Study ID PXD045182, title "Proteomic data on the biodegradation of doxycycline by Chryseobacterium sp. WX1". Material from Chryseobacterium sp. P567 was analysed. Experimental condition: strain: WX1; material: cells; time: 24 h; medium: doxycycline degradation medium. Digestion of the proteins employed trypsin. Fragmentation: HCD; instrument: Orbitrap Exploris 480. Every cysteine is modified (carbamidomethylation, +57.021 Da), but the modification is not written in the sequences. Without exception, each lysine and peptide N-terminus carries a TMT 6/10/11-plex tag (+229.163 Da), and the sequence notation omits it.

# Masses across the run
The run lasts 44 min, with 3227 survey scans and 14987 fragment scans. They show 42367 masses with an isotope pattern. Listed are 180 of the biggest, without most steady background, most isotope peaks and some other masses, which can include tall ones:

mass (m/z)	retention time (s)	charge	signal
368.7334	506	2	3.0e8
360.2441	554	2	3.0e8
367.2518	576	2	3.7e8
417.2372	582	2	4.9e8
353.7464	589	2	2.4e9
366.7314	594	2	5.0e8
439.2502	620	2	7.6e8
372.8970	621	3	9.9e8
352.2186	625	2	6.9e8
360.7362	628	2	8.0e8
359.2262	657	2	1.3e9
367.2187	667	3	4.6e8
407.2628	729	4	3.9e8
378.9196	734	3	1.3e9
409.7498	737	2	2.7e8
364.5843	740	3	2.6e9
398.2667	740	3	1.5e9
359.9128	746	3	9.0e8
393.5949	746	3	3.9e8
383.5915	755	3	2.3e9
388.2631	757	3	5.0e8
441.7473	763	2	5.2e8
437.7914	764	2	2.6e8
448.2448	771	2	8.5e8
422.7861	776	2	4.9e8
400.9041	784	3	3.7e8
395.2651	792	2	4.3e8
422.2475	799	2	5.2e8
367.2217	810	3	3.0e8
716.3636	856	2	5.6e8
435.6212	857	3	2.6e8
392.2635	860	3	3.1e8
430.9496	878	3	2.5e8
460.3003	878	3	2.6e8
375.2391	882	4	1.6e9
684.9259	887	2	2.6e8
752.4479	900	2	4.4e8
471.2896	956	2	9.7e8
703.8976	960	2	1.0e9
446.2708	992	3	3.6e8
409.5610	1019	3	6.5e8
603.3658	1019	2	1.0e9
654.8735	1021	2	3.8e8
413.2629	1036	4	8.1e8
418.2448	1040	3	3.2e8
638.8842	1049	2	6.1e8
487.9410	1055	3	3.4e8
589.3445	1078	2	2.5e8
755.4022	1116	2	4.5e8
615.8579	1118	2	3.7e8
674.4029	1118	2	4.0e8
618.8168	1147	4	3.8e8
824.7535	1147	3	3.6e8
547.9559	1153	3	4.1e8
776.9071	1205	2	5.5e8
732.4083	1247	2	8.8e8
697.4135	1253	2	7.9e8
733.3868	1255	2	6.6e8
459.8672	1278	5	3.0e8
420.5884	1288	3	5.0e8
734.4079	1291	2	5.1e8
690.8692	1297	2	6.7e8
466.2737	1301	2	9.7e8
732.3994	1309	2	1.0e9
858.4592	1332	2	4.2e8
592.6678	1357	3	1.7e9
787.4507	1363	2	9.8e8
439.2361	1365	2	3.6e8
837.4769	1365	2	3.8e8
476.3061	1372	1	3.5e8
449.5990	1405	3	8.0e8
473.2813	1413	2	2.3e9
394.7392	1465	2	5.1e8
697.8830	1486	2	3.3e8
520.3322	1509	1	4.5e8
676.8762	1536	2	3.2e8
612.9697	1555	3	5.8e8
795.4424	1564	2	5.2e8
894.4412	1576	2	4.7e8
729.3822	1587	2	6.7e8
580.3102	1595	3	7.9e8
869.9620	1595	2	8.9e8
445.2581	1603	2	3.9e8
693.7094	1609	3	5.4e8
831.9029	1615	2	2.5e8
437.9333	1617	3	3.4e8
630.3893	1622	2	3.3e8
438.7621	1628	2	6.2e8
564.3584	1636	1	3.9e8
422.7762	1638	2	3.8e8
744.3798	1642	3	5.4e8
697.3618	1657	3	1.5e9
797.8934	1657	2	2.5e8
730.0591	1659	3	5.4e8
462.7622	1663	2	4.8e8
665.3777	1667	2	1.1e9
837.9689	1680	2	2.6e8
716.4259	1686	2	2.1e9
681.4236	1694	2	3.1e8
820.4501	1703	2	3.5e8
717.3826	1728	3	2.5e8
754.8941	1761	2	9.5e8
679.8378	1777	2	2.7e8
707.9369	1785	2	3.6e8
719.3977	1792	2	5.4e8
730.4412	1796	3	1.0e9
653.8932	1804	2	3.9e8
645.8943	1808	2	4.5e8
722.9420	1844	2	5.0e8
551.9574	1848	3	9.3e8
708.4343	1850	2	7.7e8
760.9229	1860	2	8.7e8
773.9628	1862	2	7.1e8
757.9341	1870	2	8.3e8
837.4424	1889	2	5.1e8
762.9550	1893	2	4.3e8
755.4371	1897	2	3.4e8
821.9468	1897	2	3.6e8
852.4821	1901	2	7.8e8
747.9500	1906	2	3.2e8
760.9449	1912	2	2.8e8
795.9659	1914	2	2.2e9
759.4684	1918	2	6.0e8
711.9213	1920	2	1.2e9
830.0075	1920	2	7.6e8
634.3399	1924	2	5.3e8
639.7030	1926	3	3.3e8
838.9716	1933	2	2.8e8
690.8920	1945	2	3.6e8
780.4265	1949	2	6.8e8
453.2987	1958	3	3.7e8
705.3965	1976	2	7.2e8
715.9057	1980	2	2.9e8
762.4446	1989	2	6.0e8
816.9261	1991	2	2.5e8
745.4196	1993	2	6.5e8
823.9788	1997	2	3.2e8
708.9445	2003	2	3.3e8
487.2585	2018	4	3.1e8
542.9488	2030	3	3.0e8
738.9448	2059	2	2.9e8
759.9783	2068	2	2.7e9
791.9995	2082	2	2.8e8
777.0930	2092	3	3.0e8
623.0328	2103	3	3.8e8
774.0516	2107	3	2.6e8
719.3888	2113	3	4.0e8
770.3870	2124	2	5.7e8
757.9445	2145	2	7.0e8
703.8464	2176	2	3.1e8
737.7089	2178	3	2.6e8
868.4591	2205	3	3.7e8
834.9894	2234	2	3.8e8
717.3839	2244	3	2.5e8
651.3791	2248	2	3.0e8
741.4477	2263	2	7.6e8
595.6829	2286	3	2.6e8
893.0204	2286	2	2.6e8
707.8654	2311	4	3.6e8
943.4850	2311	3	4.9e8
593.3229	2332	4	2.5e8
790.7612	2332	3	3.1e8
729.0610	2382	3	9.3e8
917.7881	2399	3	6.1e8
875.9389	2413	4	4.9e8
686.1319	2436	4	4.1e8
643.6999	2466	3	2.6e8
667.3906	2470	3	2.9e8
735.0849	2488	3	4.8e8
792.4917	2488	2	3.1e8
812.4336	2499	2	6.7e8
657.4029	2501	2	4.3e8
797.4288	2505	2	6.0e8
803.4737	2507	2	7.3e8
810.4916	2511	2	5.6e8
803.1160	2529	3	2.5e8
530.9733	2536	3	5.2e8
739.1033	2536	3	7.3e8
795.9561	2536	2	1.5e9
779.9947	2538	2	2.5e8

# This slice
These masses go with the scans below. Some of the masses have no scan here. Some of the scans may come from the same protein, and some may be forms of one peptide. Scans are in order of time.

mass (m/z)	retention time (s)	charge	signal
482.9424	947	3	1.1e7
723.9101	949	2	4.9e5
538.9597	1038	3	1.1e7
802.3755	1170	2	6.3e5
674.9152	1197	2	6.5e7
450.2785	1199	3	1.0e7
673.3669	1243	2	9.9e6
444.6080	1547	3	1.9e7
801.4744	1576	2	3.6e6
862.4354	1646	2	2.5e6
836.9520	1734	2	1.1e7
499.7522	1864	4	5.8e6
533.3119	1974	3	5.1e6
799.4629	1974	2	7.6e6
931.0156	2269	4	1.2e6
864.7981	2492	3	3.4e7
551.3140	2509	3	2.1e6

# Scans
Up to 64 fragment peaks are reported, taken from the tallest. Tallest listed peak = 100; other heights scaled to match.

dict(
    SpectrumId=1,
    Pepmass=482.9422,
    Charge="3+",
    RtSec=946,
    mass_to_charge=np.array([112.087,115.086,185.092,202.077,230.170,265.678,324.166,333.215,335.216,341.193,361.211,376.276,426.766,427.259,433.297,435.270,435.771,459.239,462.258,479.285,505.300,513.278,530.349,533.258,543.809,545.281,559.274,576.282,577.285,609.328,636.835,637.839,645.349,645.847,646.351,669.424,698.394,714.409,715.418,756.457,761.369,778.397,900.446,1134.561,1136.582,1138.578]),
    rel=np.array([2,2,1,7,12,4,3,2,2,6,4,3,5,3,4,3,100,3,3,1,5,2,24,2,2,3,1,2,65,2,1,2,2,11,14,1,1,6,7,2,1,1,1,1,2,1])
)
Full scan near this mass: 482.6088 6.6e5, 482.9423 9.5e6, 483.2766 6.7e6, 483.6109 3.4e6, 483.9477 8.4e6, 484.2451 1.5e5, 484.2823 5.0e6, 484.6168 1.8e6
Peak annotations: y(6)++ 435.77, b(3) 577.29, y(3) 530.35, cleaved tag 230.17, PSR internal 341.19, y(6)-H2O++ 426.77, y(2) 433.30, y(3)++ 265.68, b(1) 361.21, b(2) 462.26, y(6)-NH3++ 427.26, y(1) 376.28, b(6)++ 459.24, R-NH3 immonium 112.09, a(1) 333.22, y(5)-NH3 756.46, y(4)-NH3++ 335.22, y(8)++ 543.81, b(5) 761.37, b(3)-H2O 559.27, y(4)-NH3 669.42, PS internal 185.09, b(6)-NH3 900.45
Top hit: MTDPSRPGK
Estimated probability: 0.99

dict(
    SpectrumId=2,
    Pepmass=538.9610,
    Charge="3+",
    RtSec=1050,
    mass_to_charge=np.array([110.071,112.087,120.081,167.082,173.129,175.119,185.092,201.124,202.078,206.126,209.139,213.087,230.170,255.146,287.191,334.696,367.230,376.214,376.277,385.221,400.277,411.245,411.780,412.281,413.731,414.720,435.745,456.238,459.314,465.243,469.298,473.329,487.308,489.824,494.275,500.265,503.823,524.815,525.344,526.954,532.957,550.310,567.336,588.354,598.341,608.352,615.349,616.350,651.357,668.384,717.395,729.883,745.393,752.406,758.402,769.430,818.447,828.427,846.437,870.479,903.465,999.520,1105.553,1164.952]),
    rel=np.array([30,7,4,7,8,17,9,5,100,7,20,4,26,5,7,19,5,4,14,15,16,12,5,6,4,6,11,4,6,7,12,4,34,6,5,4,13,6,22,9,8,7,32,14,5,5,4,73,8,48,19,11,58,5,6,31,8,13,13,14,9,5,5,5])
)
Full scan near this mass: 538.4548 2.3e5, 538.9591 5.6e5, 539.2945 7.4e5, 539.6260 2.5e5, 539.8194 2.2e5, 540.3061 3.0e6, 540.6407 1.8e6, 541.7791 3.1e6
Peak annotations: -
Top hit: no peptide assigned

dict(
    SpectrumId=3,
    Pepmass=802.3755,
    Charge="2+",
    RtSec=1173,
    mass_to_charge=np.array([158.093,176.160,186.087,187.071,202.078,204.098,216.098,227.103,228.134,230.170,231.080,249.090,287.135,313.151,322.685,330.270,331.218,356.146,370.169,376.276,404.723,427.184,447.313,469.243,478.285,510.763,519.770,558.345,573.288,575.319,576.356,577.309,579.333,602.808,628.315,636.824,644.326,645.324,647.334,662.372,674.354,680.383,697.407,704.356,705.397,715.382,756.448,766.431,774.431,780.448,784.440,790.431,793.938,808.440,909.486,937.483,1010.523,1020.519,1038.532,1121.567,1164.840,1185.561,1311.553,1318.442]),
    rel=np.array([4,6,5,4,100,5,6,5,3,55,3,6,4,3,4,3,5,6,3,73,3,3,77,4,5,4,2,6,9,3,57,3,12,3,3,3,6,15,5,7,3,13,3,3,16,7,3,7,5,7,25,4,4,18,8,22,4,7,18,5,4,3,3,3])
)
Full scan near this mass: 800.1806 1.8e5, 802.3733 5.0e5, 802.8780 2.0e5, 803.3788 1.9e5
Peak annotations: cleaved tag 230.17, b(6) 937.48, b(5) 808.44, b(7) 1038.53, b(4) 680.38, b(3) 579.33, a(6) 909.49, b(4)-H2O 662.37, b(7)-H2O 1020.52, a(5) 780.45, b(1) 331.22, y(2) 204.10, b(2) 478.29, y(2)-H2O 186.09, b(8)-CH4SO 1121.57, b(5)-H2O 790.43, y(2)-NH3 187.07, b(8) 1185.56
Top hit: TFTTQETM(ox)TNAN
Estimated probability: 0.99

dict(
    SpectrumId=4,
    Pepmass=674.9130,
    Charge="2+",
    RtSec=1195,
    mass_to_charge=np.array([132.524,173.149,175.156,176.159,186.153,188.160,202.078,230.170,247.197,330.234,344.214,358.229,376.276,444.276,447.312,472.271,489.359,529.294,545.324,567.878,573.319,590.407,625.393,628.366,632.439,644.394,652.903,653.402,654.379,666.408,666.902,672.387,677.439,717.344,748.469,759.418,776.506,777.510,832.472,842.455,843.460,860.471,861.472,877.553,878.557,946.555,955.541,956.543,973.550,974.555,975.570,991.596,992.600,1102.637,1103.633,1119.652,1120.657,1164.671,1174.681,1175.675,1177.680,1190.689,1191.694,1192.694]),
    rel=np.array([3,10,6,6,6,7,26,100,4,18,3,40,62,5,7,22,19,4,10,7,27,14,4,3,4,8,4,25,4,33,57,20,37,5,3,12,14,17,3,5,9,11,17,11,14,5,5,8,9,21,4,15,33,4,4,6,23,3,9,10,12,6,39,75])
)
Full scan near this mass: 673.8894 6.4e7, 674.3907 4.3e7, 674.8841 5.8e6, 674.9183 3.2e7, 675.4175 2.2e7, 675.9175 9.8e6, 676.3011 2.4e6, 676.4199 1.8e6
Peak annotations: cleaved tag 230.17, y(1) 376.28, b(1) 358.23, y(4) 677.44, b(3) 573.32, b(2) 472.27, b(4) 672.39, y(2) 489.36, a(1) 330.23, y(7) 991.60, y(3) 590.41, y(5) 776.51, b(5) 759.42, b(6) 860.47, y(6) 877.55, a(3) 545.32, b(7) 973.55, a(4) 644.39, b(7)-H2O 955.54, b(6)-H2O 842.46, a(2) 444.28, b(4)-H2O 654.38, a(6) 832.47
Top hit: QNTVSTIK
Estimated probability: 0.85
Other contenders: QNTVSTLK (confidence 0.15)

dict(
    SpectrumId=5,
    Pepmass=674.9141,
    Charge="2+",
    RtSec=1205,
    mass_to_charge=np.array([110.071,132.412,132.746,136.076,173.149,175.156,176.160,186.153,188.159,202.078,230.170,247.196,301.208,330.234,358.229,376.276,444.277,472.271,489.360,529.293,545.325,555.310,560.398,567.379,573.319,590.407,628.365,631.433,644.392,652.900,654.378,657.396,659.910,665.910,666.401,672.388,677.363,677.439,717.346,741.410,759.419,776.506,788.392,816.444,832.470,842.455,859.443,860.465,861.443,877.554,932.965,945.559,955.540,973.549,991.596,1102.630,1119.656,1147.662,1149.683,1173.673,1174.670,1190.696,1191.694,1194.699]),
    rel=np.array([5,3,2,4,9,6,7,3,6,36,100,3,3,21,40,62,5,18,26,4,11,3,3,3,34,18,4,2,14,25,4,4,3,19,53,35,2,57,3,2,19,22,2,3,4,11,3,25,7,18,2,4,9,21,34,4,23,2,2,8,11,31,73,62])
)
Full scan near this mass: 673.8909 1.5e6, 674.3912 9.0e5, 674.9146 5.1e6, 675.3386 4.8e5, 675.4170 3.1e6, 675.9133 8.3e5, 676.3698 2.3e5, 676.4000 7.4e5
Same precursor as scan 4 and at about the same time. Recurring here: scan 4's b(7), y(1), y(2), y(3), y(4), y(5), y(6) and y(7).
Peak annotations: cleaved tag 230.17, y(1) 376.28, y(4) 677.44, parent-NH3++ 666.40, b(1) 358.23, b(4) 672.39, y(7) 991.60, b(3) 573.32, y(2) 489.36, b(6) 860.47, y(5) 776.51, b(7) 973.55, a(1) 330.23, parent-H2O++ 665.91, b(5) 759.42, y(3) 590.41, b(2) 472.27, y(6) 877.55, a(4) 644.39, a(3) 545.33, b(6)-H2O 842.46, b(7)-H2O 955.54, a(2) 444.28, a(6) 832.47, a(7) 945.56, b(4)-H2O 654.38, b(3)-H2O 555.31, b(5)-H2O 741.41
Top hit: QNTVSTIK
Estimated probability: 0.85
Other contenders: QNTVSTLK (confidence 0.15)

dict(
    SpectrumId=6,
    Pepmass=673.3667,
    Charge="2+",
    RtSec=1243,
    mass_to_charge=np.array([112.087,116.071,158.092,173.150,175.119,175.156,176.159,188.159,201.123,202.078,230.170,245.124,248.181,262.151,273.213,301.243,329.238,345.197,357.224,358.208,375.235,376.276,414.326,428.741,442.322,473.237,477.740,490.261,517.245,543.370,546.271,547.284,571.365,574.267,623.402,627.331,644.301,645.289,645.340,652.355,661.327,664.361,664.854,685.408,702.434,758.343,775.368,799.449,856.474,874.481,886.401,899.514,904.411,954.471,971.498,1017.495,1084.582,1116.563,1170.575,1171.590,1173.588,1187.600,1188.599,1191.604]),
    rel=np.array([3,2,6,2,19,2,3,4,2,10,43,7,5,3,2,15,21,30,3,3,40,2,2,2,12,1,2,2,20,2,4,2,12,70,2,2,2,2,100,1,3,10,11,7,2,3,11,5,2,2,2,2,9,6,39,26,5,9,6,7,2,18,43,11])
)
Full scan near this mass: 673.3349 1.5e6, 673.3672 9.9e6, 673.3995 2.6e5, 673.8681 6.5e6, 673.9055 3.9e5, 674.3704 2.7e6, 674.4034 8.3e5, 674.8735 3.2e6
Peak annotations: cleaved tag 230.17, y(3) 375.24, b(7) 971.50, y(9) 1017.50, b(1) 329.24, y(1) 175.12, a(1) 301.24, b(2) 442.32, b(3) 571.37, parent-NH3++ 664.85, y(7) 775.37, parent-H2O++ 664.36, y(8) 904.41, y(2)-NH3 245.12, b(4) 685.41, b(7)-NH3 954.47, y(1)-NH3 158.09, b(5) 799.45, b(8) 1084.58, y(7)-NH3 758.34, y(2) 262.15, R-NH3 immonium 112.09, y(6) 661.33, y(3)-H2O 357.22, y(3)-NH3 358.21, y(6)-NH3 644.30, a(3) 543.37, b(6) 856.47, y(5) 547.28, LS internal 201.12, a(2) 414.33, y(8)-H2O 886.40, y(4) 490.26, y(4)-NH3 473.24
Top hit: VLENNGDLSR
Estimated probability: 0.99

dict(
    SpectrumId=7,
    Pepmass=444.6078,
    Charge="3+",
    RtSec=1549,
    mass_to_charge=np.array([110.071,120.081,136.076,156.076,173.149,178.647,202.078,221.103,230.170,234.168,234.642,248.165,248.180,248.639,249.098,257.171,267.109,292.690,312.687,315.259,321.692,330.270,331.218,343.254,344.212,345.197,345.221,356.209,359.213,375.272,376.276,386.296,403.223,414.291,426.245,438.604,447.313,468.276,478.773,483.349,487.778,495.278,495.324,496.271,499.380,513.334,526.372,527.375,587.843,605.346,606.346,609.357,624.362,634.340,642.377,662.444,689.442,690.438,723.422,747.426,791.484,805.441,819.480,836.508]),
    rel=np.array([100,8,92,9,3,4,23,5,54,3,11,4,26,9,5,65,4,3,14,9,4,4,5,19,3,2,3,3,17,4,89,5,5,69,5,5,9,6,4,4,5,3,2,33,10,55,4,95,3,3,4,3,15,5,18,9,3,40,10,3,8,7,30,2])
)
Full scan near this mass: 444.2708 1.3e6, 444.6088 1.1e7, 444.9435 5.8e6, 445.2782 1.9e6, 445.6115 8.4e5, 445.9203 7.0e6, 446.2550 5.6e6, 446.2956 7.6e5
Peak annotations: H immonium 110.07, b(3) 527.38, Y immonium 136.08, y(1) 376.28, b(2) 414.29, y(2)++ 257.17, y(2) 513.33, cleaved tag 230.17, b(4) 690.44, b(5) 819.48, b(1) 343.25, y(3) 642.38, y(3)-H2O 624.36, y(3)-H2O++ 312.69, a(3) 499.38, a(4) 662.44, a(1) 315.26, a(5) 791.48, y(4) 805.44, EH-H2O internal 249.10, y(4)++ 403.22, parent-H2O+++ 438.60, a(2) 386.30, EH internal 267.11, b(6)++ 478.77, y(3)++ 321.69, y(2)-H2O 495.32
Top hit: IALYEHK
Estimated probability: 0.99

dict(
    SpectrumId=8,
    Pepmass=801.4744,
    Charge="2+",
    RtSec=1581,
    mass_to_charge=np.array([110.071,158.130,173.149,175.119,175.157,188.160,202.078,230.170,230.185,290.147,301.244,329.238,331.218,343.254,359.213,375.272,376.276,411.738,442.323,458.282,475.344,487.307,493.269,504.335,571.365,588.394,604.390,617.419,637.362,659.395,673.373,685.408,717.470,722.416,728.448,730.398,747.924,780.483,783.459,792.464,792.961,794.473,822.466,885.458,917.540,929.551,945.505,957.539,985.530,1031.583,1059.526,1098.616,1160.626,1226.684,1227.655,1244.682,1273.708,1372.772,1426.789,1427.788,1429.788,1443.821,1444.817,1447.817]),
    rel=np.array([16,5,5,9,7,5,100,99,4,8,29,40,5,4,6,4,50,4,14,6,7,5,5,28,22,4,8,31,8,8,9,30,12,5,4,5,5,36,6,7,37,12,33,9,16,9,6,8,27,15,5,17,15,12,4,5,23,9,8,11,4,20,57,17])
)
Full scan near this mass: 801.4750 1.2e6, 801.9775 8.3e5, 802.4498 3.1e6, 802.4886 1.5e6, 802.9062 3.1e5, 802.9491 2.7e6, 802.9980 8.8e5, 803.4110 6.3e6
Peak annotations: cleaved tag 230.17, y(1) 376.28, b(1) 329.24, parent-NH3++ 792.96, y(4) 780.48, b(5) 822.47, y(3) 617.42, b(4) 685.41, a(1) 301.24, y(2) 504.34, b(6) 985.53, y(8) 1273.71, b(3) 571.37, b(7) 1098.62, y(5) 917.54, H immonium 110.07, y(6) 1031.58, y(7) 1160.63, b(2) 442.32, b(8) 1226.68, a(5) 794.47, a(6) 957.54, y(8)++ 637.36, parent-H2O++ 792.46, b(6)++ 493.27, y(2)-NH3 487.31, b(5)++ 411.74
Top hit: VLENHYLQK
Estimated probability: 0.99

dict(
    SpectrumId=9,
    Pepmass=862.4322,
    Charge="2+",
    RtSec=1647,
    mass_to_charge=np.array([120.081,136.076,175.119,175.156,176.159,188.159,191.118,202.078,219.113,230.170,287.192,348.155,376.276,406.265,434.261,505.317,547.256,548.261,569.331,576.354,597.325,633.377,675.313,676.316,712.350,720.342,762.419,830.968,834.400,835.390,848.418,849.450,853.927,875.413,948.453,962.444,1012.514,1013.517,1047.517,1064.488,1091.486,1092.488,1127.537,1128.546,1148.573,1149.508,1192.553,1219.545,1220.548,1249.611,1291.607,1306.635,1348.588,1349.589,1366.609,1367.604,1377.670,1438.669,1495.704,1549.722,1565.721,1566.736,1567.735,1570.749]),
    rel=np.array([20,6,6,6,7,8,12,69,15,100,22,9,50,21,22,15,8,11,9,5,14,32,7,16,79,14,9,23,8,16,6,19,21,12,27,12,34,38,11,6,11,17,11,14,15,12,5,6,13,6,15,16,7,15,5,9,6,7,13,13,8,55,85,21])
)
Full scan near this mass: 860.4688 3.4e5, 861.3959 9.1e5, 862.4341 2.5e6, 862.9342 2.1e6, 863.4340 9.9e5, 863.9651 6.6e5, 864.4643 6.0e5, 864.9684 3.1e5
Peak annotations: cleaved tag 230.17, b(4) 712.35, y(1) 376.28, y(7) iso1 1013.52, y(7) 1012.51, y(4) 633.38, b(1) 287.19, b(2) 434.26, a(2) 406.27, F immonium 120.08, y(6) 849.45, y(2) 505.32, b(3) 597.33, y(8) iso1 1128.55, b(5) 875.41, b(6) 962.44, b(7) 1091.49, y(8) 1127.54, a(3) 569.33, y(5) 762.42, b(10) 1348.59, b(9) 1219.55, Y immonium 136.08, y(3) 576.35
Top hit: GFYDYSEGAEK
Estimated probability: 0.99

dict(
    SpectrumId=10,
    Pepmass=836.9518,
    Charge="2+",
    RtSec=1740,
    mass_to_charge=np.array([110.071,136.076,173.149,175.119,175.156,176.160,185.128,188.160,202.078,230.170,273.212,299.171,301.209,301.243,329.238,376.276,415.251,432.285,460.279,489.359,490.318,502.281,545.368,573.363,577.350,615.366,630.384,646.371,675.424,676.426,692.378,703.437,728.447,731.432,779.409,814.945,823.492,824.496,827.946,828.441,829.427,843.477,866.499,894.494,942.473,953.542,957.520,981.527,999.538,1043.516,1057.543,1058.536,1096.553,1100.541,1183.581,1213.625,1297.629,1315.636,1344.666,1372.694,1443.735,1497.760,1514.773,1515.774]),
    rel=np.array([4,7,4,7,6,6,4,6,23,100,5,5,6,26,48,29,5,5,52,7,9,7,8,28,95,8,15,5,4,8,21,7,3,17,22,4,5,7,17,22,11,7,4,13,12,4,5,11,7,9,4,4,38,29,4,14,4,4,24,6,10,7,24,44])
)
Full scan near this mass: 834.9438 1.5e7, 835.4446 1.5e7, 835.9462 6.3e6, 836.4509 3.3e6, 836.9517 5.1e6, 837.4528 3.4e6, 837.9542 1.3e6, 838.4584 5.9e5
Peak annotations: cleaved tag 230.17, y(3) 577.35, b(2) 460.28, b(1) 329.24, b(8) 1096.55, y(8) 1100.54, y(1) 376.28, b(3) 573.36, a(1) 301.24, y(10) 1344.67, y(5) 779.41, parent-NH3++ 828.44, y(4) 692.38, parent-H2O++ 827.95, b(5) 731.43, b(4) 630.38, y(9) 1213.63, b(6) 894.49, y(6) 942.47, b(7) 981.53, y(2) 490.32, y(7) 1043.52, a(3) 545.37, Y immonium 136.08, a(5) 703.44, a(2) 432.29, a(6) 866.50, b(10) 1297.63, b(9) 1183.58
Top hit: VMLGTYSN(deam)SNK
Estimated probability: 0.99

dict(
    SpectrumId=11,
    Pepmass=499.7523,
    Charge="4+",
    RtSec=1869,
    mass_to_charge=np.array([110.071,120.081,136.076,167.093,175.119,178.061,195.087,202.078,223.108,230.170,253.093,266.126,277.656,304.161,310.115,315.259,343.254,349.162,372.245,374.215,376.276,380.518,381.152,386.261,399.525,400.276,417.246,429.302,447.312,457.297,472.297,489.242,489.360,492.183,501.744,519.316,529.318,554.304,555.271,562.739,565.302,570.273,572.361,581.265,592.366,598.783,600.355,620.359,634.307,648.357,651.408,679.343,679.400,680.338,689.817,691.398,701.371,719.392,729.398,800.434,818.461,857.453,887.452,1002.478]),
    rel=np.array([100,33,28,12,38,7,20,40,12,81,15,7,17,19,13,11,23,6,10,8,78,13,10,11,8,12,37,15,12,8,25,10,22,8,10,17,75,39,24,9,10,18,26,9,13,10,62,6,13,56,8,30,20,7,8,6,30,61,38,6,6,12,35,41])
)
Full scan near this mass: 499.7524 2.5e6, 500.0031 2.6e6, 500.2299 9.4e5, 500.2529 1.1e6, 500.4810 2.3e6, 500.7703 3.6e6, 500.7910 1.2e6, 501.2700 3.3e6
Peak annotations: H immonium 110.07, cleaved tag 230.17, b(3) 529.32, b(4) 600.36, y(7) 1002.48, y(4) 554.30, b(5) 729.40, y(1) 175.12, y(3) 417.25, y(6) 887.45, F immonium 120.08, y(5) 701.37, a(4) 572.36, b(2) 472.30, b(9)++ 555.27, b(1) 343.25, GH internal 195.09, y(2) 304.16, y(8)++ 570.27, y(4)++ 277.66, HD internal 253.09, y(10)++ 634.31, GHD internal 310.12, y(8)+++ 380.52, b(7) 857.45, GH-CO internal 167.09, a(1) 315.26, y(9)++ 598.78, AGHD internal 381.15, y(7)++ 501.74, y(11)-H2O++ 689.82, y(9)+++ 399.53, AGH internal 266.13, b(6) 800.43
Top hit: LEGAEAGHDWFHIER
Estimated probability: 0.99

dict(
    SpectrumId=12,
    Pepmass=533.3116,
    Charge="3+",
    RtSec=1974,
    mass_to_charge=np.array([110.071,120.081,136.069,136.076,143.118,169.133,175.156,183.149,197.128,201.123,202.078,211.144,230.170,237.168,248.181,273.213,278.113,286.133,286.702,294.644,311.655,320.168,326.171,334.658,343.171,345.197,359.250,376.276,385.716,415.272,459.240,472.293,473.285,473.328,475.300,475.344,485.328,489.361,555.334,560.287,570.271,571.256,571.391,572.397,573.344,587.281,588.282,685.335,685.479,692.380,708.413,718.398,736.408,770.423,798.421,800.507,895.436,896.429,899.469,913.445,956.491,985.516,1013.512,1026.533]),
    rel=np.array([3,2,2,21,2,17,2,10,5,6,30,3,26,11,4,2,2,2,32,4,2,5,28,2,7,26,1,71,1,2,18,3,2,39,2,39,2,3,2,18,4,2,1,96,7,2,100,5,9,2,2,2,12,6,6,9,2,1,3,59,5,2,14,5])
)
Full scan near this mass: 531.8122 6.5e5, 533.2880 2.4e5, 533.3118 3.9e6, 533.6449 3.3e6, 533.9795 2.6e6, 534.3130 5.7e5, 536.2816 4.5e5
Peak annotations: b(3) 588.28, y(3) 572.40, y(1) 376.28, b(6) 913.45, y(2) 475.34, y(3)++ 286.70, PID internal 326.17, b(1) 345.20, cleaved tag 230.17, a(3) 560.29, b(2) 459.24, PV-CO internal 169.13, PI-CO internal 183.15, y(5) 800.51, y(4) 685.48, b(5) 798.42, a(5) 770.42, PV internal 197.13, b(4) 685.34, b(7) 1026.53, b(3)-H2O 570.27, PI internal 211.14, b(3)-NH3 571.26, b(6)-H2O 895.44, y(1)-NH3 359.25
Top hit: N(deam)NEPIDLPVK
Estimated probability: 0.98

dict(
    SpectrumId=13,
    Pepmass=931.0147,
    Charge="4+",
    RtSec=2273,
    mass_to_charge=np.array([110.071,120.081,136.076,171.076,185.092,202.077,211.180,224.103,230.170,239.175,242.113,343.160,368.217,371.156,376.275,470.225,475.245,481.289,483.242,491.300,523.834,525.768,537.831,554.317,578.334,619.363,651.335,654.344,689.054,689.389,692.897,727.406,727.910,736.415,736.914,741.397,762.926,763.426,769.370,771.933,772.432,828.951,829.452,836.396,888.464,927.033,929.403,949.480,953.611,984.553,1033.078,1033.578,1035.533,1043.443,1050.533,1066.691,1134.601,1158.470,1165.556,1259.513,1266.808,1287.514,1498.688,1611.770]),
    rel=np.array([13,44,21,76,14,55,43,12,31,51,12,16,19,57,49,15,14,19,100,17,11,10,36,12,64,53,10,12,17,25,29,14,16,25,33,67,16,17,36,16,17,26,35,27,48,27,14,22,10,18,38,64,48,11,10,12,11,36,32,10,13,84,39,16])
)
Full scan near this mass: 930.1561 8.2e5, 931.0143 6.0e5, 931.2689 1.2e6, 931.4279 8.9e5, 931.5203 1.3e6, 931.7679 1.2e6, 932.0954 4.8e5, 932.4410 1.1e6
Peak annotations: y(17)++ iso1 1033.58, b(7)++ 619.36, F immonium 120.08, y(17)++ 1033.08, b(6)++ 537.83, b(11)++ iso1 829.45, b(9)++ iso1 736.91, cleaved tag 230.17, b(8)++ 692.90, y(15)++ 927.03, b(11)++ 828.95, y(17)+++ iso1 689.39, b(9)++ 736.42, Y immonium 136.08, b(5)++ 481.29, y(16)++ 984.55, b(10)-H2O++ iso1 763.43, b(10)++ iso1 772.43, y(17)+++ 689.05, b(10)-H2O++ 762.93, b(10)++ 771.93, b(9)-H2O++ iso1 727.91, b(9)-H2O++ 727.41, y(9) 1266.81, y(7) 1066.69, y(6) 953.61
Top hit: KGSETLYFSANPN(deam)GEAETVTVLLKPNPR
Estimated probability: 0.85

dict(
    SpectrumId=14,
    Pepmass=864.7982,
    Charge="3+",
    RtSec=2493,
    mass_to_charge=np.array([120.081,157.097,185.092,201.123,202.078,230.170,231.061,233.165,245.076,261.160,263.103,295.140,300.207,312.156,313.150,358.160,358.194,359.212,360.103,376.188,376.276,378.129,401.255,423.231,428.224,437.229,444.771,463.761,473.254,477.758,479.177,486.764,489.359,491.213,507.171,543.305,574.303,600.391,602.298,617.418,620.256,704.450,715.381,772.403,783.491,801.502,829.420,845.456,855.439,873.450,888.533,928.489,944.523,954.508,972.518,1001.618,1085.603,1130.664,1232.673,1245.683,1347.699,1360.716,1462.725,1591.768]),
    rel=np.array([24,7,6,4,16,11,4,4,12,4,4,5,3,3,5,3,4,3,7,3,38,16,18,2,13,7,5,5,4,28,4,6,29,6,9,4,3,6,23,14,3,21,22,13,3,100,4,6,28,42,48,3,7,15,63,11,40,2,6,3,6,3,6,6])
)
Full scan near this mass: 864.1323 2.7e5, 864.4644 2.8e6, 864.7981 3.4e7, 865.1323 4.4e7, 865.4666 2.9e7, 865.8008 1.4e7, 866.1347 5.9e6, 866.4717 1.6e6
Peak annotations: y(5) 801.50, b(7) 972.52, y(6) 888.53, b(6) 873.45, b(8) 1085.60, y(1) 376.28, y(2) 489.36, b(6)-H2O 855.44, F immonium 120.08, b(3) 602.30, b(4) 715.38, y(4) 704.45, y(5)++ 401.26, FDD internal 378.13, b(7)-H2O 954.51, y(3) 617.42, b(5) 772.40, DE internal 245.08, y(7) 1001.62, cleaved tag 230.17, FDDE internal 507.17, a(7) 944.52, SP-CO internal 157.10, DDE internal 360.10, y(3)-NH3 600.39, SP internal 185.09, b(10) 1347.70, IFDD internal 491.21, b(9) 1232.67, b(12) 1591.77, b(11) 1462.73, a(6) 845.46, PSQ internal 313.15, PSQ-H2O internal 295.14, y(6)++ 444.77, DD internal 231.06, IF-CO internal 233.17, FD internal 263.10, IF internal 261.16, TV internal 201.12, b(2) 473.25, IFD internal 376.19, y(10) 1360.72, b(1) 359.21, y(5)-H2O 783.49, DEL internal 358.16, a(3) 574.30, y(9) 1245.68, y(8) 1130.66
Top hit: ENEIGTVIFDDELSPSQLK
Estimated probability: 0.99

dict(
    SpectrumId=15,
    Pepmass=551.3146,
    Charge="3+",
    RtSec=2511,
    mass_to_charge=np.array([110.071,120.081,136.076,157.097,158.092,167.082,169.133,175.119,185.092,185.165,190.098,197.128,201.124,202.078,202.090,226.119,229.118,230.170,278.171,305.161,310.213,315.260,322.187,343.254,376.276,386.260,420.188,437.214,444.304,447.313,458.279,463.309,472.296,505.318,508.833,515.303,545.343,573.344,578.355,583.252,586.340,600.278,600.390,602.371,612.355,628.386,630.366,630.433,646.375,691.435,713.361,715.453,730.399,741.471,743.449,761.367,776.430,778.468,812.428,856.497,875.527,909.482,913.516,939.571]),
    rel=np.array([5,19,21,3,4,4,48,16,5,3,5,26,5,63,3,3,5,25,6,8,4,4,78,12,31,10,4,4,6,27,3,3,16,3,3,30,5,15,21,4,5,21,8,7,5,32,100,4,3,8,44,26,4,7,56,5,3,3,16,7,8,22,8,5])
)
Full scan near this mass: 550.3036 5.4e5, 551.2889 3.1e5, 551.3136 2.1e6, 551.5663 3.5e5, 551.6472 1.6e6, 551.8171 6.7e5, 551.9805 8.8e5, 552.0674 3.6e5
Peak annotations: b(4) 630.37, y(2) 322.19, b(5) 743.45, PV-CO internal 169.13, y(5) 713.36, a(5) 715.45, PV internal 197.13, cleaved tag 230.17, y(7) 909.48, Y immonium 136.08, y(4) 600.28, F immonium 120.08, y(6) 812.43, b(2) 472.30, y(1) 175.12, b(3) 573.34, b(1) 343.25, y(2)-NH3 305.16, a(4) 602.37, a(2) 444.30, b(7) 939.57, b(4)-H2O 612.36, y(1)-NH3 158.09, y(3) 437.21, LPV internal 310.21, y(4)-NH3 583.25, a(1) 315.26, y(3)-NH3 420.19
Top hit: LETGLPVIYDFR
Estimated probability: 0.85
Other contenders: IETGLPVIYDFR (confidence 0.15)
Probably co-isolated: DLGILDGVTTNPSLMAK, 4+, precursor 551.57. Ions: y(1) 376.28, y(2) 447.31, b(2) 458.28, b(3) 515.30, y(3) 578.36, b(4) 628.39, y(4) 691.44, b(5) 741.47, y(5) 778.47, b(6) 856.50, y(6) 875.53, b(7) 913.52

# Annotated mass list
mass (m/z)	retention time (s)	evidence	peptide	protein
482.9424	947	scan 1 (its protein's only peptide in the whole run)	MTDPSRPGK	DUF1579 domain-containing protein (A0A411DS50) (rests on one peptide)
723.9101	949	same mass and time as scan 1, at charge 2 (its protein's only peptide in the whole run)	MTDPSRPGK	DUF1579 domain-containing protein (A0A411DS50) (rests on one peptide)
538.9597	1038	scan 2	no label	-
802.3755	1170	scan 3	TFTTQETM(ox)TNAN	pgi
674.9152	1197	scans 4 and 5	QNTVSTIK	Response regulator transcription factor (A0A411DTZ8)
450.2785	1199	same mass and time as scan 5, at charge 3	QNTVSTIK	Response regulator transcription factor (A0A411DTZ8)
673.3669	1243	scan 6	VLENNGDLSR	Deoxyuridine 5'-triphosphate nucleotidohydrolase (A0A411DHZ6)
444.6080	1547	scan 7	IALYEHK	pgi
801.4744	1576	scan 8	VLENHYLQK	Deoxyuridine 5'-triphosphate nucleotidohydrolase (A0A411DHZ6)
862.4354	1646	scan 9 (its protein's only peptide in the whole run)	GFYDYSEGAEK	3-hydroxybutyryl-CoA dehydrogenase (A0A411DSK1) (rests on one peptide)
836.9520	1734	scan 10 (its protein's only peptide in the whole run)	VMLGTYSN(deam)SNK	Gliding motility protein GldM (A0A411DQ30) (rests on one peptide)
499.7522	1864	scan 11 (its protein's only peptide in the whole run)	LEGAEAGHDWFHIER	HD domain-containing protein (A0A411DJS5) (rests on one peptide)
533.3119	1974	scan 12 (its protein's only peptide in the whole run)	N(deam)NEPIDLPVK	DNA gyrase/topoisomerase IV subunit A (A0A411DMK3) (rests on one peptide)
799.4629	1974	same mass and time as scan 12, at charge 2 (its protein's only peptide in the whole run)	N(deam)NEPIDLPVK	DNA gyrase/topoisomerase IV subunit A (A0A411DMK3) (rests on one peptide)
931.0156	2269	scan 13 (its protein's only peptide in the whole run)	KGSETLYFSANPN(deam)GEAETVTVLLKPNPR	DNA gyrase/topoisomerase IV subunit A (A0A411DMK3) (rests on one peptide)
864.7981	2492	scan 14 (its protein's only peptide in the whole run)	ENEIGTVIFDDELSPSQLK	hflX (rests on one peptide)
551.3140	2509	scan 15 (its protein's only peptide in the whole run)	LETGLPVIYDFR	Anhydro-N-acetylmuramic acid kinase (A0A411DIV2) (rests on one peptide)

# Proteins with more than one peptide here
- Scans 3 and 7: 2 peptides of Glucose-6-phosphate isomerase (pgi, A0A411DP30, Chryseobacterium indologenes). These scans cover residues 208-219 and 484-490 of its 546 residues.
- Scans 6 and 8: 2 peptides of Deoxyuridine 5'-triphosphate nucleotidohydrolase (EU348_01890, A0A411DHZ6, Chryseobacterium indologenes). These scans cover residues 110-119 and 165-173 of its 208 residues.
- Scans 12 and 13: 2 peptides of DNA gyrase/topoisomerase IV subunit A (EU348_10420, A0A411DMK3, Chryseobacterium indologenes). These scans cover residues 147-156 and 589-616 of its 863 residues.